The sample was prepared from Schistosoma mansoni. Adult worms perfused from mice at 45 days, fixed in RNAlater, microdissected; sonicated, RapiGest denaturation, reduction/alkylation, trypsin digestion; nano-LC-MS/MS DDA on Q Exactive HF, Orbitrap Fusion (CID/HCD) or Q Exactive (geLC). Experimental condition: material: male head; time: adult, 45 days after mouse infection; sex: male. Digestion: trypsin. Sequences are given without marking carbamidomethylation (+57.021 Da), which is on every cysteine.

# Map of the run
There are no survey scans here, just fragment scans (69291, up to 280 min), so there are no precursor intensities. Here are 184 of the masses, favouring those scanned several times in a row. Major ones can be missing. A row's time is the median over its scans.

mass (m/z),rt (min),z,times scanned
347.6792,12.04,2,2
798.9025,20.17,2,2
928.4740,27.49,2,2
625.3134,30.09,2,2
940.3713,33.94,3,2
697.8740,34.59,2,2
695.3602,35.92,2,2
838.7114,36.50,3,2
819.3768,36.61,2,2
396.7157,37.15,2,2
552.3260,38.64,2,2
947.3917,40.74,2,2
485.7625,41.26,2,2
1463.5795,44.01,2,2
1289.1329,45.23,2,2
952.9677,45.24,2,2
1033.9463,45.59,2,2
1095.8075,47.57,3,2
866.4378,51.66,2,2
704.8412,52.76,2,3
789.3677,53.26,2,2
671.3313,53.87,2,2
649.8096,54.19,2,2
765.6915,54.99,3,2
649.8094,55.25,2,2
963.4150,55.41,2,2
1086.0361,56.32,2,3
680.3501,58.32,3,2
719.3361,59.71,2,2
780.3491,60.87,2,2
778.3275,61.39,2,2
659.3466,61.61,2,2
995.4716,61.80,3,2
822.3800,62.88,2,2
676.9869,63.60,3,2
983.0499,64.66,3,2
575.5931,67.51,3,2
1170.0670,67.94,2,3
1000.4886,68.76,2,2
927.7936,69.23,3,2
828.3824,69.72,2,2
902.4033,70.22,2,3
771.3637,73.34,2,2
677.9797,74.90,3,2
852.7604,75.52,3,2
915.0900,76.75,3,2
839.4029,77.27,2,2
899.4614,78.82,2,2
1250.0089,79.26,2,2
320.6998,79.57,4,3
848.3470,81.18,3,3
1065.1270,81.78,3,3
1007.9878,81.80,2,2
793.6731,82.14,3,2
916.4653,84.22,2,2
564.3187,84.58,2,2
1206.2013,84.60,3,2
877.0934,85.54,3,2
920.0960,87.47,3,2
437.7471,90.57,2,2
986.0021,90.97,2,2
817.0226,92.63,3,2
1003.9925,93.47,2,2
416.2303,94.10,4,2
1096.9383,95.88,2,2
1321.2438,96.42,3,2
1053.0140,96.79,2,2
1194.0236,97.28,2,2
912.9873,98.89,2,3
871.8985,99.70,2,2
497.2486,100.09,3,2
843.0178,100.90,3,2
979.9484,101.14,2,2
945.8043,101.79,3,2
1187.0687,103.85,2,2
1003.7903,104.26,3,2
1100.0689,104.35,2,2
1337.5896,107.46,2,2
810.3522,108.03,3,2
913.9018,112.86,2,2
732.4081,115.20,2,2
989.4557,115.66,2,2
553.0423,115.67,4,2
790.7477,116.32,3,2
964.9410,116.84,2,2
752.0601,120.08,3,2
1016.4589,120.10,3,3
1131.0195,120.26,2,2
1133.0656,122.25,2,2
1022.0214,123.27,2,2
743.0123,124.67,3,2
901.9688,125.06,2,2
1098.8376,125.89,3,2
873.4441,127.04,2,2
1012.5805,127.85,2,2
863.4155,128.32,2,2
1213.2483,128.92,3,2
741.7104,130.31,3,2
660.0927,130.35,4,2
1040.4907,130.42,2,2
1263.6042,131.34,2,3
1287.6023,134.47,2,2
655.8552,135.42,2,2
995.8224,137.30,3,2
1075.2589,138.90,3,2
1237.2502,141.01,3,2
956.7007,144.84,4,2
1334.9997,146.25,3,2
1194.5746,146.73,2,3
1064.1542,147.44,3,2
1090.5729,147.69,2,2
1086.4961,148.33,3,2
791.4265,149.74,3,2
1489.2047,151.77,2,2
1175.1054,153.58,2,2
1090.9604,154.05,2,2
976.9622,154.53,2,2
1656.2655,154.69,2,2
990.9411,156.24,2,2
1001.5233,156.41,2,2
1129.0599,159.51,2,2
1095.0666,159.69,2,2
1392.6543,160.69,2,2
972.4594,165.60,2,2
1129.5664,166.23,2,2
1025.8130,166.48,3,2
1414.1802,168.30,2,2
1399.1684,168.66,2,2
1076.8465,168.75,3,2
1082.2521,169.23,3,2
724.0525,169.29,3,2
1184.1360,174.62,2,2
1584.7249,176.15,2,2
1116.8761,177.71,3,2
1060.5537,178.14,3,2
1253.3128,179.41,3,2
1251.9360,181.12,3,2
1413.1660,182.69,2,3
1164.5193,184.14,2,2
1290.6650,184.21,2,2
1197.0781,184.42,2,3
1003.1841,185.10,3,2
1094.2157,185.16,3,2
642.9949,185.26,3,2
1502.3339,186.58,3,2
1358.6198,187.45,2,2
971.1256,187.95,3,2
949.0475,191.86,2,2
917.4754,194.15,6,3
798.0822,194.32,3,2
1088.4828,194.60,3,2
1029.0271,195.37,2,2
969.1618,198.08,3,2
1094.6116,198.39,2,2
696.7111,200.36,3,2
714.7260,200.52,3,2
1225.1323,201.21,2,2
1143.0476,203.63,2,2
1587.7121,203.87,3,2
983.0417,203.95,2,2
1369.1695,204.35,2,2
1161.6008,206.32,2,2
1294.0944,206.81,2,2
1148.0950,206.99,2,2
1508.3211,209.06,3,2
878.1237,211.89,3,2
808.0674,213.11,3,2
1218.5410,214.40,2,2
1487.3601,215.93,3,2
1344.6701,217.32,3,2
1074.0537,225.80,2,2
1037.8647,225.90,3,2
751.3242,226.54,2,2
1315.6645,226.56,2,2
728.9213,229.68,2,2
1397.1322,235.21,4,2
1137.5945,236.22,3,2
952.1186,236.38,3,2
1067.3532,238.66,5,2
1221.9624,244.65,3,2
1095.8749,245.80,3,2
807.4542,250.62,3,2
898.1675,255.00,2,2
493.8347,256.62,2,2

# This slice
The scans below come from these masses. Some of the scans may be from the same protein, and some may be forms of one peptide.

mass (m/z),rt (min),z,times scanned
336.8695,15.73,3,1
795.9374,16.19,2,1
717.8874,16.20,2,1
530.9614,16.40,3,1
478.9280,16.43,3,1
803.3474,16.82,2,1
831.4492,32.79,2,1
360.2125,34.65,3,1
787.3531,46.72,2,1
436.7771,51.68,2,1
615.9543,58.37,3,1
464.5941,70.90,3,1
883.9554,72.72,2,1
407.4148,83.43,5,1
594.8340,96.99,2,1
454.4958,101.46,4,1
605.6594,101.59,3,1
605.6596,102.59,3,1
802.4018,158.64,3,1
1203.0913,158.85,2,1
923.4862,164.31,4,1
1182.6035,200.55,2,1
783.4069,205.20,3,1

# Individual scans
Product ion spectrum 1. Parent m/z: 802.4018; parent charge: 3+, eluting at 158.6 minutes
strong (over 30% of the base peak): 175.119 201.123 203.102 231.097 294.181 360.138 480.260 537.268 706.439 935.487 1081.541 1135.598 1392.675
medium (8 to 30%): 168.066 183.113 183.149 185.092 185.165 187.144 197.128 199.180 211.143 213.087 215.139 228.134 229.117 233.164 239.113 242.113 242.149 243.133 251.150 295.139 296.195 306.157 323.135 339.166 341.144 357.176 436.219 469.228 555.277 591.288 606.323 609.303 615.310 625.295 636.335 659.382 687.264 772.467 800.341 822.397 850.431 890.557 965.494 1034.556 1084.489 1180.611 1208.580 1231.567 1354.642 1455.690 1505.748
Candidate sequences:
1. TEEVQLLHTFNENQIEWFK	good
Peak labels: 203.102 a2 | 213.087 b2-H2O | 231.097 b2 | 294.181 y2 | 339.166 int. EVQ-H2O | 357.176 int. EVQ | 360.138 b3 | 480.260 y3 | 591.288 y4-H2O | 609.303 y4 | 1354.642 y10 | 1455.690 y11

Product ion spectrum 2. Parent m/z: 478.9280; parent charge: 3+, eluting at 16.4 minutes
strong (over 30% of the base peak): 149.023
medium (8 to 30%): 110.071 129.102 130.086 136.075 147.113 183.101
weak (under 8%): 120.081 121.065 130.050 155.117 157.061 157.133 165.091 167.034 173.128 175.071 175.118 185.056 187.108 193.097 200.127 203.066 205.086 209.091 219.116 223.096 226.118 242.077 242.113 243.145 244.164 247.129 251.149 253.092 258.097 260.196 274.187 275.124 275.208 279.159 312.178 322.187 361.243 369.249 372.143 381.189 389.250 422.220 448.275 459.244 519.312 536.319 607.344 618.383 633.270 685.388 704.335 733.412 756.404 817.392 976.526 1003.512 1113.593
Candidate sequences:
1. ALHHDKDVASTLK	firm
Peak labels: 110.071 immonium H | 129.102 y1-H2O | 130.086 y1-NH3 | 147.113 y1 | 157.133 a2 | 260.196 y2 | 322.187 b3 | 361.243 y3 | 381.189 int. HDK | 448.275 y4 | 459.244 b4 | 519.312 y5 | 618.383 y6 | 733.412 y7 | 817.392 b7 | 976.526 y9 | 1113.593 y10

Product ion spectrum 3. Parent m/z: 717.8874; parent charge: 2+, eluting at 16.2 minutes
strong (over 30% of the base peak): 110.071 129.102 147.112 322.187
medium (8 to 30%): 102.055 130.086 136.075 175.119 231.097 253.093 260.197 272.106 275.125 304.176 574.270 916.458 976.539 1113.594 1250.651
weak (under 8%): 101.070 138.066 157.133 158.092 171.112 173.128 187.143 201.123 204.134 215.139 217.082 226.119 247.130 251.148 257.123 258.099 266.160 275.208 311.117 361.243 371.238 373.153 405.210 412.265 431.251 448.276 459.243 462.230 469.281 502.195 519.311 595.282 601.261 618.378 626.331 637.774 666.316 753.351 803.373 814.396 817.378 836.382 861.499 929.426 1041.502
Same neutral mass as scan 2, in a different charge state and at about the same time. Shared peaks include that scan's y1, y2, y3, y4, y5, y6, y9 and y10.
Candidate sequences:
1. ALHHDKDVASTLK	firm
Peak labels: 110.071 immonium H | 129.102 y1-H2O | 130.086 y1-NH3 | 147.112 y1 | 157.133 a2 | 171.112 int. VA | 187.143 int. TL-CO | 215.139 int. TL | 247.130 int. HH-CO | 251.148 int. LH | 253.093 int. HD | 260.197 y2 | 275.125 int. HH | 304.176 b3-H2O | 322.187 b3 | 361.243 y3 | 431.251 y8++ | 448.276 y4 | 459.243 b4 | 519.311 y5 | 574.270 b5 | 618.378 y6 | 861.499 y8 | 916.458 b8 | 976.539 y9 | 1113.594 y10 | 1250.651 y11

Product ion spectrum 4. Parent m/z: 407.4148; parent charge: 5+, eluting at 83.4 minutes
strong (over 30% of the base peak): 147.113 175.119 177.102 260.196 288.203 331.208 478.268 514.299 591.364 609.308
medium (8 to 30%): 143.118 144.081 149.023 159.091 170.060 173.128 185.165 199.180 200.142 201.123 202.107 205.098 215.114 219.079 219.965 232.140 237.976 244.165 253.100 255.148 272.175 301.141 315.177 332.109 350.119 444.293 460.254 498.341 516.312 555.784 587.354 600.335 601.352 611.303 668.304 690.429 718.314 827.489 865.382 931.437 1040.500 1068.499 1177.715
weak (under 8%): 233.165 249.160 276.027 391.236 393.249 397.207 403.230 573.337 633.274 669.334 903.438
Candidate sequences:
1. AGFGIQHSVDGHHVFIVGR	good
Peak labels: 175.119 y1 | 215.114 y2-NH3 | 232.140 y2 | 331.208 y3 | 444.293 y4 | 591.364 y5 | 690.429 y6 | 827.489 y7

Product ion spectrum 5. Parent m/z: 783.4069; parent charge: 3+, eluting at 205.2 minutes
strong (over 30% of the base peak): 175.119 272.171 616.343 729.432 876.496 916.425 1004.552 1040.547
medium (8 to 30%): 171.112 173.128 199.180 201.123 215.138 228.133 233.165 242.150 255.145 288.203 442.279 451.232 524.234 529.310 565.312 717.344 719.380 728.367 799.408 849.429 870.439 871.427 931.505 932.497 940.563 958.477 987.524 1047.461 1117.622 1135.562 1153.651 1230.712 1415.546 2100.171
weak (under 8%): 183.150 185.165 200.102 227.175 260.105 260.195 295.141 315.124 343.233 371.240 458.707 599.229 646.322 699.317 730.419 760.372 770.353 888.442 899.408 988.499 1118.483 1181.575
Candidate sequences:
1. VAMQDATAQMALLQFISSGLPR	firm
Peak labels: 171.112 b2 | 173.128 int. IS-CO | 175.119 y1 | 199.180 int. LL-CO | 200.102 int. AQ | 201.123 int. IS | 227.175 int. LL | 242.150 int. LQ | 255.145 y2-NH3 | 260.105 int. MQ | 272.171 y2 | 442.279 y4 | 529.310 y5 | 616.343 y6 | 699.317 b7-H2O | 729.432 y7 | 770.353 b8-H2O | 876.496 y8 | 899.408 b9-NH3 | 916.425 b9 | 987.524 y9-NH3 | 1004.552 y9 | 1047.461 b10 | 1117.622 y10 | 1118.483 b11 | 1230.712 y11

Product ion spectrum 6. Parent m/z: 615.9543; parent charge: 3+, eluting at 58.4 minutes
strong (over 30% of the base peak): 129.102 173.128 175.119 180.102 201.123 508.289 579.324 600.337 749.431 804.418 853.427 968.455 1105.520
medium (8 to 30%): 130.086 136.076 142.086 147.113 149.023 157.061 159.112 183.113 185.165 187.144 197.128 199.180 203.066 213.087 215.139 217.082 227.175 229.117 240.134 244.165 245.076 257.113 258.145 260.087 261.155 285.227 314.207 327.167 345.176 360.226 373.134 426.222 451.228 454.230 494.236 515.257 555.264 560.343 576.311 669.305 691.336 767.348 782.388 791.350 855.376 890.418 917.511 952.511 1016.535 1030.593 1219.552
Candidate sequences:
1. [+42.0106]-VDEQLNHDALNEHNR	firm
Peak labels: 142.086 b1 | 175.119 y1 | 229.117 a2 | 257.113 b2 | 373.134 int. DEQ | 426.222 y3 | 494.236 int. LNEH | 555.264 y4 | 669.305 y5 | 782.388 y6 | 853.427 y7 | 968.455 y8 | 1105.520 y9 | 1219.552 y10

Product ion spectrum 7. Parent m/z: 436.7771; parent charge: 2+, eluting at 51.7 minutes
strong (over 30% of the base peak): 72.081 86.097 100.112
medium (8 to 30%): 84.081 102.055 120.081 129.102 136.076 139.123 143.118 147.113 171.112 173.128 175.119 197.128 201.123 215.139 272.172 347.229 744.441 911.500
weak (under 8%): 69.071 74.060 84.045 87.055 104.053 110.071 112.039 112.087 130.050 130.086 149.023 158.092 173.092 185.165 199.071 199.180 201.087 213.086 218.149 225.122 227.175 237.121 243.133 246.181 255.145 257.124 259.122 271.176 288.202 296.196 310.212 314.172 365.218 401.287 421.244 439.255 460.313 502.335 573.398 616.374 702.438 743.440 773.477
Candidate sequences:
1. VAEILTVK	firm
Peak labels: 72.081 immonium V | 74.060 immonium T | 84.045 immonium E-H2O | 84.081 immonium K-NH3 | 86.097 immonium L/I | 102.055 immonium E | 129.102 y1-H2O | 130.086 y1-NH3 | 143.118 a2 | 147.113 y1 | 171.112 b2 | 173.092 int. AE-CO | 173.128 int. TV-CO | 197.128 int. LT-H2O | 199.180 int. IL-CO | 201.087 int. AE | 201.123 int. TV | 215.139 int. LT | 225.122 int. EI-H2O | 227.175 int. IL | 243.133 int. EI | 246.181 y2 | 314.172 int. AEI | 347.229 y3 | 460.313 y4 | 573.398 y5 | 702.438 y6 | 773.477 y7

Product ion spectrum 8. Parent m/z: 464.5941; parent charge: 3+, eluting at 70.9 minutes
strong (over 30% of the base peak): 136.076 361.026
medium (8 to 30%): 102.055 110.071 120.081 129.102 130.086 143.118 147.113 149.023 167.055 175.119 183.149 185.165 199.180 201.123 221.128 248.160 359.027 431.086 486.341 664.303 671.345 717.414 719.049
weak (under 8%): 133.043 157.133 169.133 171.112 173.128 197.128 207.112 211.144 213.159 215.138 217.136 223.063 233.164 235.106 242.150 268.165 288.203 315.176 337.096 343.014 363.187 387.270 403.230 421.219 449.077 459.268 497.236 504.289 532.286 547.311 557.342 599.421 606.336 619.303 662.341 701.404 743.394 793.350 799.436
Candidate sequences:
1. RTYQDELVIVR	firm
Peak labels: 102.055 immonium E | 136.076 immonium Y | 175.119 y1 | 387.270 y3 | 421.219 b3 | 486.341 y4 | 599.421 y5 | 664.303 b5 | 793.350 b6

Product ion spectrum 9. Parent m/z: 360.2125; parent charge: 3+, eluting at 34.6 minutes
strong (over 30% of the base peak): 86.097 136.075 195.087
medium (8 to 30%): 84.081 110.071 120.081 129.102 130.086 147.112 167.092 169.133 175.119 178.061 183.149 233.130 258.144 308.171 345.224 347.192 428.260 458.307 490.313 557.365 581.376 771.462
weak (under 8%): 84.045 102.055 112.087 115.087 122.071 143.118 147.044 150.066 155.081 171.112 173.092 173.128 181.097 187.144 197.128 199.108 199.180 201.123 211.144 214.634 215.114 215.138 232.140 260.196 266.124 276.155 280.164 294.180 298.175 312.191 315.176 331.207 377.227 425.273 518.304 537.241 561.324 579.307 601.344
Candidate sequences:
1. LGHPLTLAEK	firm
Peak labels: 84.045 immonium E-H2O | 84.081 immonium K-NH3 | 86.097 immonium L/I | 102.055 immonium E | 110.071 immonium H | 129.102 y1-H2O | 130.086 y1-NH3 | 143.118 a2 | 147.112 y1 | 171.112 b2 | 258.144 y2-H2O | 276.155 y2 | 294.180 int. PLT-H2O | 308.171 b3 | 312.191 int. PLT | 347.192 y3 | 377.227 y7-H2O++ | 425.273 int. PLTL | 490.313 a5 | 518.304 b5 | 561.324 y5 | 601.344 b6-H2O | 771.462 y7

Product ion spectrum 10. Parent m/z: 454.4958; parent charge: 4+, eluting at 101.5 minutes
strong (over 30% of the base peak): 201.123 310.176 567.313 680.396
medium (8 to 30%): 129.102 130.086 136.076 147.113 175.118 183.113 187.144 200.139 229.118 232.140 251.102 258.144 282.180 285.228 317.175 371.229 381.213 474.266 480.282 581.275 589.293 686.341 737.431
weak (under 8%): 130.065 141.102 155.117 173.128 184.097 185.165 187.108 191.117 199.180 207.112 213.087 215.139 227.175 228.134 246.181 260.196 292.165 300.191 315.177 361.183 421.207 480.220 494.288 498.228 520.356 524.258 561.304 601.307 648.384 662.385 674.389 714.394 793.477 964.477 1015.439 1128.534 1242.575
Candidate sequences:
1. TLDYDKLEHNLNIVK	tentative
Peak labels: 129.102 y1-H2O | 130.086 y1-NH3 | 136.076 immonium Y | 147.113 y1 | 187.144 a2 | 215.139 b2 | 246.181 y2

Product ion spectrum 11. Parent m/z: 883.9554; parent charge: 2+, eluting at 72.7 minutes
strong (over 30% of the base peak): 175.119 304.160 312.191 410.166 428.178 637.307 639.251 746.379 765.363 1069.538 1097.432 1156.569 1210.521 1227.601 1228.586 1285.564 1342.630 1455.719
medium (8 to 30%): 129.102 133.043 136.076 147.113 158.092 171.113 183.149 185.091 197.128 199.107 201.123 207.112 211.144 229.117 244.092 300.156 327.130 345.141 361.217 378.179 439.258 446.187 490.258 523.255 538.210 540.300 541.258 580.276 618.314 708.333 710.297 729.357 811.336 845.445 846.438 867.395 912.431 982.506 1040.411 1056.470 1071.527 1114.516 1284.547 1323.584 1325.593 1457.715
Candidate sequences:
1. TPILDASSHVQQEVSR	firm
Peak labels: 158.092 y1-NH3 | 171.113 a2 | 175.119 y1 | 199.107 b2 | 300.156 int. LDA | 312.191 b3 | 361.217 y3 | 439.258 int. PILD | 490.258 y4 | 540.300 b5 | 618.314 y5 | 729.357 y6-NH3 | 746.379 y6 | 845.445 y7 | 982.506 y8 | 1069.538 y9 | 1156.569 y10 | 1227.601 y11 | 1325.593 y12-NH3 | 1342.630 y12 | 1455.719 y13

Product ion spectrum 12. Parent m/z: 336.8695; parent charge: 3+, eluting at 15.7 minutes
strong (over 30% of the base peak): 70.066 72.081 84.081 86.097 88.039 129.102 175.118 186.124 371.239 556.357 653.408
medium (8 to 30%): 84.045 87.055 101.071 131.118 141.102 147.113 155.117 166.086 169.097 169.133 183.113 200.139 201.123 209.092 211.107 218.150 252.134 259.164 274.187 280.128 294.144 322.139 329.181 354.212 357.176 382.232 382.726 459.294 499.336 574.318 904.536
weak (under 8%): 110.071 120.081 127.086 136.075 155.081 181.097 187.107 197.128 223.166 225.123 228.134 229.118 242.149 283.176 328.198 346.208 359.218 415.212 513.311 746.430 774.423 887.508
Candidate sequences:
1. NLQPGKPVR	firm
Peak labels: 70.066 immonium P | 72.081 immonium V | 84.045 immonium Q-NH3 | 84.081 immonium K-NH3 | 86.097 immonium L/I | 87.055 a1 | 101.071 immonium Q | 127.086 int. PG-CO | 155.081 int. PG | 169.133 int. PV-CO | 175.118 y1 | 186.124 y3++ | 197.128 int. PV | 200.139 a2 | 211.107 b2-NH3 | 228.134 b2 | 242.149 int. LQ | 274.187 y2 | 283.176 int. PGK | 328.198 a3 | 354.212 y3-NH3 | 371.239 y3 | 382.726 y7-NH3++ | 499.336 y4 | 556.357 y5 | 653.408 y6

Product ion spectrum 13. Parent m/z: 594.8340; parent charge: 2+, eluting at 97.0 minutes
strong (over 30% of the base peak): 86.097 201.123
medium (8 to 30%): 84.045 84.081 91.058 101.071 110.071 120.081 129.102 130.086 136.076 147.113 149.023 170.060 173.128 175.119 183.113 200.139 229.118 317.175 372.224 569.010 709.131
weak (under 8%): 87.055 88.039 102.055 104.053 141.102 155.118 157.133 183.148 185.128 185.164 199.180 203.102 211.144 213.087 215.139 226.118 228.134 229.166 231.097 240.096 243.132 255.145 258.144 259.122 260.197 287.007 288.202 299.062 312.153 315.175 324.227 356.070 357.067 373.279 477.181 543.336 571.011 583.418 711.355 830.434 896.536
Candidate sequences:
1. DLTEM[+15.9949]PILIK	good
Peak labels: 84.045 immonium E-H2O | 84.081 immonium K-NH3 | 86.097 immonium L/I | 88.039 a1 | 102.055 immonium E | 104.053 immonium M | 129.102 y1-H2O | 130.086 y1-NH3 | 147.113 y1 | 201.123 a2 | 229.118 b2 | 260.197 y2 | 312.153 b3-H2O | 324.227 int. PIL | 373.279 y3 | 583.418 y5

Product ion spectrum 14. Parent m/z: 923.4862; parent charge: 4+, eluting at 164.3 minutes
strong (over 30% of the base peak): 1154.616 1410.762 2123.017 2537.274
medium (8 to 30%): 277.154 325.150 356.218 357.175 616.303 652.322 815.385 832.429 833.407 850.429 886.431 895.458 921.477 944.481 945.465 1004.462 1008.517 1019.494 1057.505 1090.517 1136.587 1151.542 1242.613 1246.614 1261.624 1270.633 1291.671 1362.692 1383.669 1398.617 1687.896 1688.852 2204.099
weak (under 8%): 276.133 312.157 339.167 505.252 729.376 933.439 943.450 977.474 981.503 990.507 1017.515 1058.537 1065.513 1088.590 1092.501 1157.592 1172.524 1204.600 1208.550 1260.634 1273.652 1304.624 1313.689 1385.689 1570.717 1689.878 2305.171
Candidate sequences:
1. IIEINLDTLEPHVNGPFTPDLAHPISQLSSHASK	good
Peak labels: 339.167 int. EIN-H2O | 356.218 b3 | 357.175 int. EIN | 505.252 int. PHVNG | 616.303 y6 | 729.376 y7 | 944.481 y9 | 1008.517 y19-NH3++ | 1136.587 y11-H2O | 1154.616 b10 | 1260.634 b23-NH3++ | 1273.652 y12-H2O | 1291.671 y12 | 1362.692 y13 | 1687.896 y16 | 2204.099 y21 | 2537.274 b23

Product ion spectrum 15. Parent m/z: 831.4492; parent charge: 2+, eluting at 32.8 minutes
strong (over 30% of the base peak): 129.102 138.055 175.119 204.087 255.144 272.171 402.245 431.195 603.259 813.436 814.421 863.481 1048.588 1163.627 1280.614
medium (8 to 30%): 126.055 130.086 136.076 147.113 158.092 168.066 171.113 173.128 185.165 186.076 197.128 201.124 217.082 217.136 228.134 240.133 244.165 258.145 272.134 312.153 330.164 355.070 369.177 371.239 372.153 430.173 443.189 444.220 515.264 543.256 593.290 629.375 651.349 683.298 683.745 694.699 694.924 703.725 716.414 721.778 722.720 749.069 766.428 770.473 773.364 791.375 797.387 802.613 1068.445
Candidate sequences:
1. VASEINGKPHVLNQR	good
Peak labels: 158.092 y1-NH3 | 171.113 b2 | 175.119 y1 | 240.133 b3-H2O | 258.145 b3 | 312.153 int. SEI-H2O | 330.164 int. SEI | 369.177 b4-H2O | 629.375 y5 | 766.428 y6 | 863.481 y7 | 1048.588 y9

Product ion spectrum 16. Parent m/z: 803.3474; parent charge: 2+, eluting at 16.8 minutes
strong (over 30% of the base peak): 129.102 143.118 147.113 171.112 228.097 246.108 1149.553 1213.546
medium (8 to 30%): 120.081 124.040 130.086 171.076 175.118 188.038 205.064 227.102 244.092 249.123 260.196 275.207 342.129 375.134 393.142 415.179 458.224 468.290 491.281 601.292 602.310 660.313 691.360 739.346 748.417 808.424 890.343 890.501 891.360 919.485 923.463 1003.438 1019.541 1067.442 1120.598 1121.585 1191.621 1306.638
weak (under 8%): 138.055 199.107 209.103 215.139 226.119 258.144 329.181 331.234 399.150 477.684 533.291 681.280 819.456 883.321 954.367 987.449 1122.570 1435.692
Candidate sequences:
1. STGM[+15.9949]PEDM[+15.9949]QEHAIK	firm
Peak labels: 129.102 y1-H2O | 130.086 y1-NH3 | 147.113 y1 | 171.076 b2-H2O | 228.097 b3-H2O | 246.108 b3 | 260.196 y2 | 331.234 y3 | 342.129 int. PED | 375.134 b4-H2O | 393.142 b4 | 468.290 y4 | 808.424 y7-CH4SO | 987.449 y8 | 1149.553 y10-CH4SO | 1213.546 y10
Likely also present: AVEDATEAAKETDKK/2 at m/z 803.40, with 171.112 b2 | 275.207 y2 | 415.179 b4 | 491.281 y4 | 748.417 y6 | 819.456 y7 | 1191.621 y11 | 1306.638 y12 | 1435.692 y13

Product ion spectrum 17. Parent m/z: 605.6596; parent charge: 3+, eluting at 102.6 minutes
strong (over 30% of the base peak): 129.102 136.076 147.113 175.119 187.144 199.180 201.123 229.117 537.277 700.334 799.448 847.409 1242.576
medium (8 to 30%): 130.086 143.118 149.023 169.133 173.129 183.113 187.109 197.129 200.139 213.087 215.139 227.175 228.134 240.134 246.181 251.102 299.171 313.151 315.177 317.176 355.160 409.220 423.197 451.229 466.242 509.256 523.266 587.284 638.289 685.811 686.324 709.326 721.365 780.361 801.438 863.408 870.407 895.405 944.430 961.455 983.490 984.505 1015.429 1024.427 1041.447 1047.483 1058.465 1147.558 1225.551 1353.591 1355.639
Candidate sequences:
1. TLDYDKLEHNLNIVK	tentative
Peak labels: 129.102 y1-H2O | 130.086 y1-NH3 | 136.076 immonium Y | 147.113 y1 | 187.144 a2 | 197.129 b2-H2O | 215.139 b2 | 246.181 y2 | 961.455 b8-NH3

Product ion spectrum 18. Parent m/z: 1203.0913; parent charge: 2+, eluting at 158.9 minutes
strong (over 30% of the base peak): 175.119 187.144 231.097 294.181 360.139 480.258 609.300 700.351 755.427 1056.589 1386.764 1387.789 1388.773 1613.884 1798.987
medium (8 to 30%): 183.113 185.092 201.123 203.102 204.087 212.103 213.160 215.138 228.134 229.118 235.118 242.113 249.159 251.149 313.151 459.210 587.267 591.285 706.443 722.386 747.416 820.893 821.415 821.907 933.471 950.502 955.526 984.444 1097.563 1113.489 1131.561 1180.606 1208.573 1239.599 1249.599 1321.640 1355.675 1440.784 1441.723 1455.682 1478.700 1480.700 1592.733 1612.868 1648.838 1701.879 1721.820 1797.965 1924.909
Same neutral mass as scan 1, at another charge and at about the same time. Recurring here: scan 1's b2, b3, y2, y3, y4 and y11.
Candidate sequences:
1. TEEVQLLHTFNENQIEWFK	firm
Peak labels: 203.102 a2 | 231.097 b2 | 294.181 y2 | 360.139 b3 | 459.210 b4 | 480.258 y3 | 587.267 b5 | 591.285 y4-H2O | 609.300 y4 | 700.351 b6 | 722.386 y5 | 933.471 b8-NH3 | 950.502 b8 | 1180.606 b10-H2O | 1455.682 y11 | 1592.733 y12

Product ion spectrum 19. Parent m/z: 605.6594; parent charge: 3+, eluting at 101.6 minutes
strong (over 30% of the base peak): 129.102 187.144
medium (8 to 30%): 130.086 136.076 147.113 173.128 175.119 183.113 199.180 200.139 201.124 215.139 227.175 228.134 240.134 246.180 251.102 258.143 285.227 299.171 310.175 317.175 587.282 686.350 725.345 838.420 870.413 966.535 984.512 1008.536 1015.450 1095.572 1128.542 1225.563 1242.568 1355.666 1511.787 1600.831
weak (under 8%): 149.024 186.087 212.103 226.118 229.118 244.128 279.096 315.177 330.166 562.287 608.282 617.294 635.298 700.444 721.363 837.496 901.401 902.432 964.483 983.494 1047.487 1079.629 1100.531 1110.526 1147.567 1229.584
Candidate sequences:
1. TLDYDKLEHNLNIVK	firm
Peak labels: 129.102 y1-H2O | 130.086 y1-NH3 | 136.076 immonium Y | 147.113 y1 | 187.144 a2 | 215.139 b2 | 246.180 y2 | 330.166 b3 | 700.444 y6 | 837.496 y7 | 966.535 y8 | 1079.629 y9 | 1229.584 b10 | 1600.831 y13

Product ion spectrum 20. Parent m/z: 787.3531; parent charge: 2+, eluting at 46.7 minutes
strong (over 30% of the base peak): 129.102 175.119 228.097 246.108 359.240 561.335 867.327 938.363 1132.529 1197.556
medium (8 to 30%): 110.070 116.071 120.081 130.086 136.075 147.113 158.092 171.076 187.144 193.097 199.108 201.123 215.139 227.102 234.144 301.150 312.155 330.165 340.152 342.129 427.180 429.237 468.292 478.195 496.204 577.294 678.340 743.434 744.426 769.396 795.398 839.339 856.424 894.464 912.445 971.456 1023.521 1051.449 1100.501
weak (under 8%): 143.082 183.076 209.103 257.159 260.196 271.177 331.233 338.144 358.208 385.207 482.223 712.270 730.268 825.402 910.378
Against scan 16, this peptide measures about 31.99 Da lighter. Shared peaks include that scan's b3, y1, y2, y3 and y4.
Candidate sequences:
1. STGMPEDMQEHAIK	firm
Peak labels: 110.070 immonium H | 129.102 y1-H2O | 130.086 y1-NH3 | 147.113 y1 | 171.076 b2-H2O | 228.097 b3-H2O | 246.108 b3 | 260.196 y2 | 331.233 y3 | 338.144 int. EHA | 342.129 int. PED | 468.292 y4 | 730.268 int. PEDMQE | 971.456 y8 | 1100.501 y9 | 1197.556 y10

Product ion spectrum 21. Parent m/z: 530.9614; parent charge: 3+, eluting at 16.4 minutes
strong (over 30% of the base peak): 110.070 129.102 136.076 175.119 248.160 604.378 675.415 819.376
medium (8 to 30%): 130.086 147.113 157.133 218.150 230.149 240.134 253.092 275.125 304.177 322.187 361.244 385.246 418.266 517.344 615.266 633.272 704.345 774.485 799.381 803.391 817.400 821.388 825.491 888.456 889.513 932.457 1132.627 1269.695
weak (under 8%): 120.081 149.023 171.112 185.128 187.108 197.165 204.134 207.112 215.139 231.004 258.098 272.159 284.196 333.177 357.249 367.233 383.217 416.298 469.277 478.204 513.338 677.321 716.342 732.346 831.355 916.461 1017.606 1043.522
Compared with scan 2, the neutral mass is about 156.10 Da heavier. The peaks in common include scan 2's b3 and b7. Moved by the same mass: that scan's y2 to 416.298 (y3 here), y3 to 517.344 (y4 here), y4 to 604.378 (y5 here), y5 to 675.415 (y6 here), y6 to 774.485 (y7 here).
Candidate sequences:
1. ALHHDKDVASTLKR	firm
Peak labels: 110.070 immonium H | 157.133 a2 | 175.119 y1 | 185.128 b2 | 304.177 b3-H2O | 322.187 b3 | 416.298 y3 | 517.344 y4 | 604.378 y5 | 675.415 y6 | 774.485 y7 | 799.381 b7-H2O | 817.400 b7 | 889.513 y8 | 916.461 b8 | 1017.606 y9 | 1132.627 y10 | 1269.695 y11

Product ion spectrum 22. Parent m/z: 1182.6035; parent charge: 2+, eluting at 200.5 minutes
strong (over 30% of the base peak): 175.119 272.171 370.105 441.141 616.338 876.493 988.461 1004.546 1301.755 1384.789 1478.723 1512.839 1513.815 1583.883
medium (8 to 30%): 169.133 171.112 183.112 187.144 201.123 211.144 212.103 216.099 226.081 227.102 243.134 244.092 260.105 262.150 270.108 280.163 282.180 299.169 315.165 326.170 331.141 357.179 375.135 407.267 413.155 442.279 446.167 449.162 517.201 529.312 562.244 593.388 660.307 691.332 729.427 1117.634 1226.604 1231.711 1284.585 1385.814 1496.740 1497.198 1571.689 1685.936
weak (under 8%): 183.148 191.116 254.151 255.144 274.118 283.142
Compared with scan 5, the neutral mass is about 15.99 Da heavier. Shared peaks include scan 5's y2, y4, y5, y6, y7, y8, y9 and y10.
Candidate sequences:
1. VAMQDATAQM[+15.9949]ALLQFISSGLPR	good
2. VAM[+15.9949]QDATAQMALLQFISSGLPR	speculative
The doubt is over which residue is modified.
Peak labels (best match): 171.112 b2 | 175.119 y1 | 255.144 y2-NH3 | 272.171 y2 | 331.141 int. AMQ | 375.135 int. MQD | 442.279 y4 | 446.167 int. AMQD | 529.312 y5 | 616.338 y6 | 729.427 y7 | 876.493 y8 | 1004.546 y9 | 1117.634 y10 | 1301.755 y12 | 1384.789 y13-CH4SO | 1583.883 y15-CH4SO

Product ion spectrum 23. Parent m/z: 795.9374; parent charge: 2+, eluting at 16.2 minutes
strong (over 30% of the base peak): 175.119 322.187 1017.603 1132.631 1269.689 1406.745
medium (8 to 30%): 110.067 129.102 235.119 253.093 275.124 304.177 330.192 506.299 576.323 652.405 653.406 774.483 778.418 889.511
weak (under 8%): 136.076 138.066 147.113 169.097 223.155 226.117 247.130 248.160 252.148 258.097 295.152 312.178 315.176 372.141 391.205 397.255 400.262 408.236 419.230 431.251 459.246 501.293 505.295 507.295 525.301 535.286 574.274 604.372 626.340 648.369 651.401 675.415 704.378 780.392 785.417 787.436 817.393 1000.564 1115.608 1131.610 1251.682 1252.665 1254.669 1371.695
The same neutral mass as scan 21, at another charge and at about the same time. The peaks in common include that scan's y1, y5, y6, y7, y8, y9, y10 and y11.
Candidate sequences:
1. ALHHDKDVASTLKR	firm
Peak labels: 175.119 y1 | 247.130 int. HH-CO | 253.093 int. HD | 275.124 int. HH | 304.177 b3-H2O | 322.187 b3 | 431.251 a4 | 459.246 b4 | 574.274 b5 | 604.372 y5 | 626.340 y11-H2O++ | 675.415 y6 | 774.483 y7 | 817.393 b7 | 889.511 y8 | 1017.603 y9 | 1115.608 y10-NH3 | 1132.631 y10 | 1251.682 y11-H2O | 1252.665 y11-NH3 | 1269.689 y11 | 1406.745 y12

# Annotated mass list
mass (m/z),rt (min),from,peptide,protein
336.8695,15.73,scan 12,NLQPGKPVR,"Aconitate hydratase, mitochondrial (A0A3Q0KGR3)"
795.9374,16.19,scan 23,ALHHDKDVASTLKR,Dynein light chain (A0A146MGF5)
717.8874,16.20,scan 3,ALHHDKDVASTLK,Dynein light chain (A0A146MGF5)
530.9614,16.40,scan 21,ALHHDKDVASTLKR,Dynein light chain (A0A146MGF5)
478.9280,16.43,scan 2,ALHHDKDVASTLK,Dynein light chain (A0A146MGF5)
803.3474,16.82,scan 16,STGM[+15.9949]PEDM[+15.9949]QEHAIK,Dynein light chain (A0A146MGF5)
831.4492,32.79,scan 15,VASEINGKPHVLNQR,LIM zinc-binding domain-containing protein (A0A5K4ESK2)
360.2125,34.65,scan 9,LGHPLTLAEK,"Aconitate hydratase, mitochondrial (A0A3Q0KGR3)"
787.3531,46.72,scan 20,STGMPEDMQEHAIK,Dynein light chain (A0A146MGF5)
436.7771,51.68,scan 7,VAEILTVK,"Aconitate hydratase, mitochondrial (A0A3Q0KGR3)"
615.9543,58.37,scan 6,[+42.0106]-VDEQLNHDALNEHNR,Venom allergen-like (VAL) 13 protein (G4V6N0)
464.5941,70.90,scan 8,RTYQDELVIVR,Venom allergen-like (VAL) 13 protein (G4V6N0)
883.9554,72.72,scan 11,TPILDASSHVQQEVSR,LIM zinc-binding domain-containing protein (A0A5K4ESK2)
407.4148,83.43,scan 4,AGFGIQHSVDGHHVFIVGR,Venom allergen-like (VAL) 13 protein (G4V6N0)
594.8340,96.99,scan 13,DLTEM[+15.9949]PILIK,"Aconitate hydratase, mitochondrial (A0A3Q0KGR3)"
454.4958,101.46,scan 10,TLDYDKLEHNLNIVK (uncertain),"Aconitate hydratase, mitochondrial (A0A3Q0KGR3), if the peptide is right"
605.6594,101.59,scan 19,TLDYDKLEHNLNIVK,"Aconitate hydratase, mitochondrial (A0A3Q0KGR3)"
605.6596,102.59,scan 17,TLDYDKLEHNLNIVK (uncertain),"Aconitate hydratase, mitochondrial (A0A3Q0KGR3), if the peptide is right"
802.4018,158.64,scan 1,TEEVQLLHTFNENQIEWFK,"Aconitate hydratase, mitochondrial (A0A3Q0KGR3)"
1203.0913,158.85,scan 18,TEEVQLLHTFNENQIEWFK,"Aconitate hydratase, mitochondrial (A0A3Q0KGR3)"
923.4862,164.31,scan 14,IIEINLDTLEPHVNGPFTPDLAHPISQLSSHASK,"Aconitate hydratase, mitochondrial (A0A3Q0KGR3)"
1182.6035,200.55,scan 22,VAMQDATAQM[+15.9949]ALLQFISSGLPR (site uncertain),"Aconitate hydratase, mitochondrial (A0A3Q0KGR3)"
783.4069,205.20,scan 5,VAMQDATAQMALLQFISSGLPR,"Aconitate hydratase, mitochondrial (A0A3Q0KGR3)"

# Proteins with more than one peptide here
- Scans 1, 5, 7, 9, 12, 13, 14, 18, 19 and 22: 8 peptides of Aconitate hydratase, mitochondrial (A0A3Q0KGR3). These scans cover residues 35-49, 52-61, 89-110, 244-251, 331-364, 572-581, 725-733 and 743-761 of its 777 residues. Scans 10 and 17 may belong here too.
- Scans 2, 3, 16, 20, 21 and 23: 3 peptides of Dynein light chain (c3412_g1_i1, A0A146MGF5). These scans cover residues 10-23 and 31-44 of its 91 residues.
- Scans 4, 6 and 8: 3 peptides of Venom allergen-like (VAL) 13 protein (G4V6N0). These scans cover residues 2-16, 112-130 and 172-182 of its 236 residues.
- Scans 11 and 15: 2 peptides of LIM zinc-binding domain-containing protein (A0A5K4ESK2). These scans cover residues 533-548 and 633-647 of its 730 residues.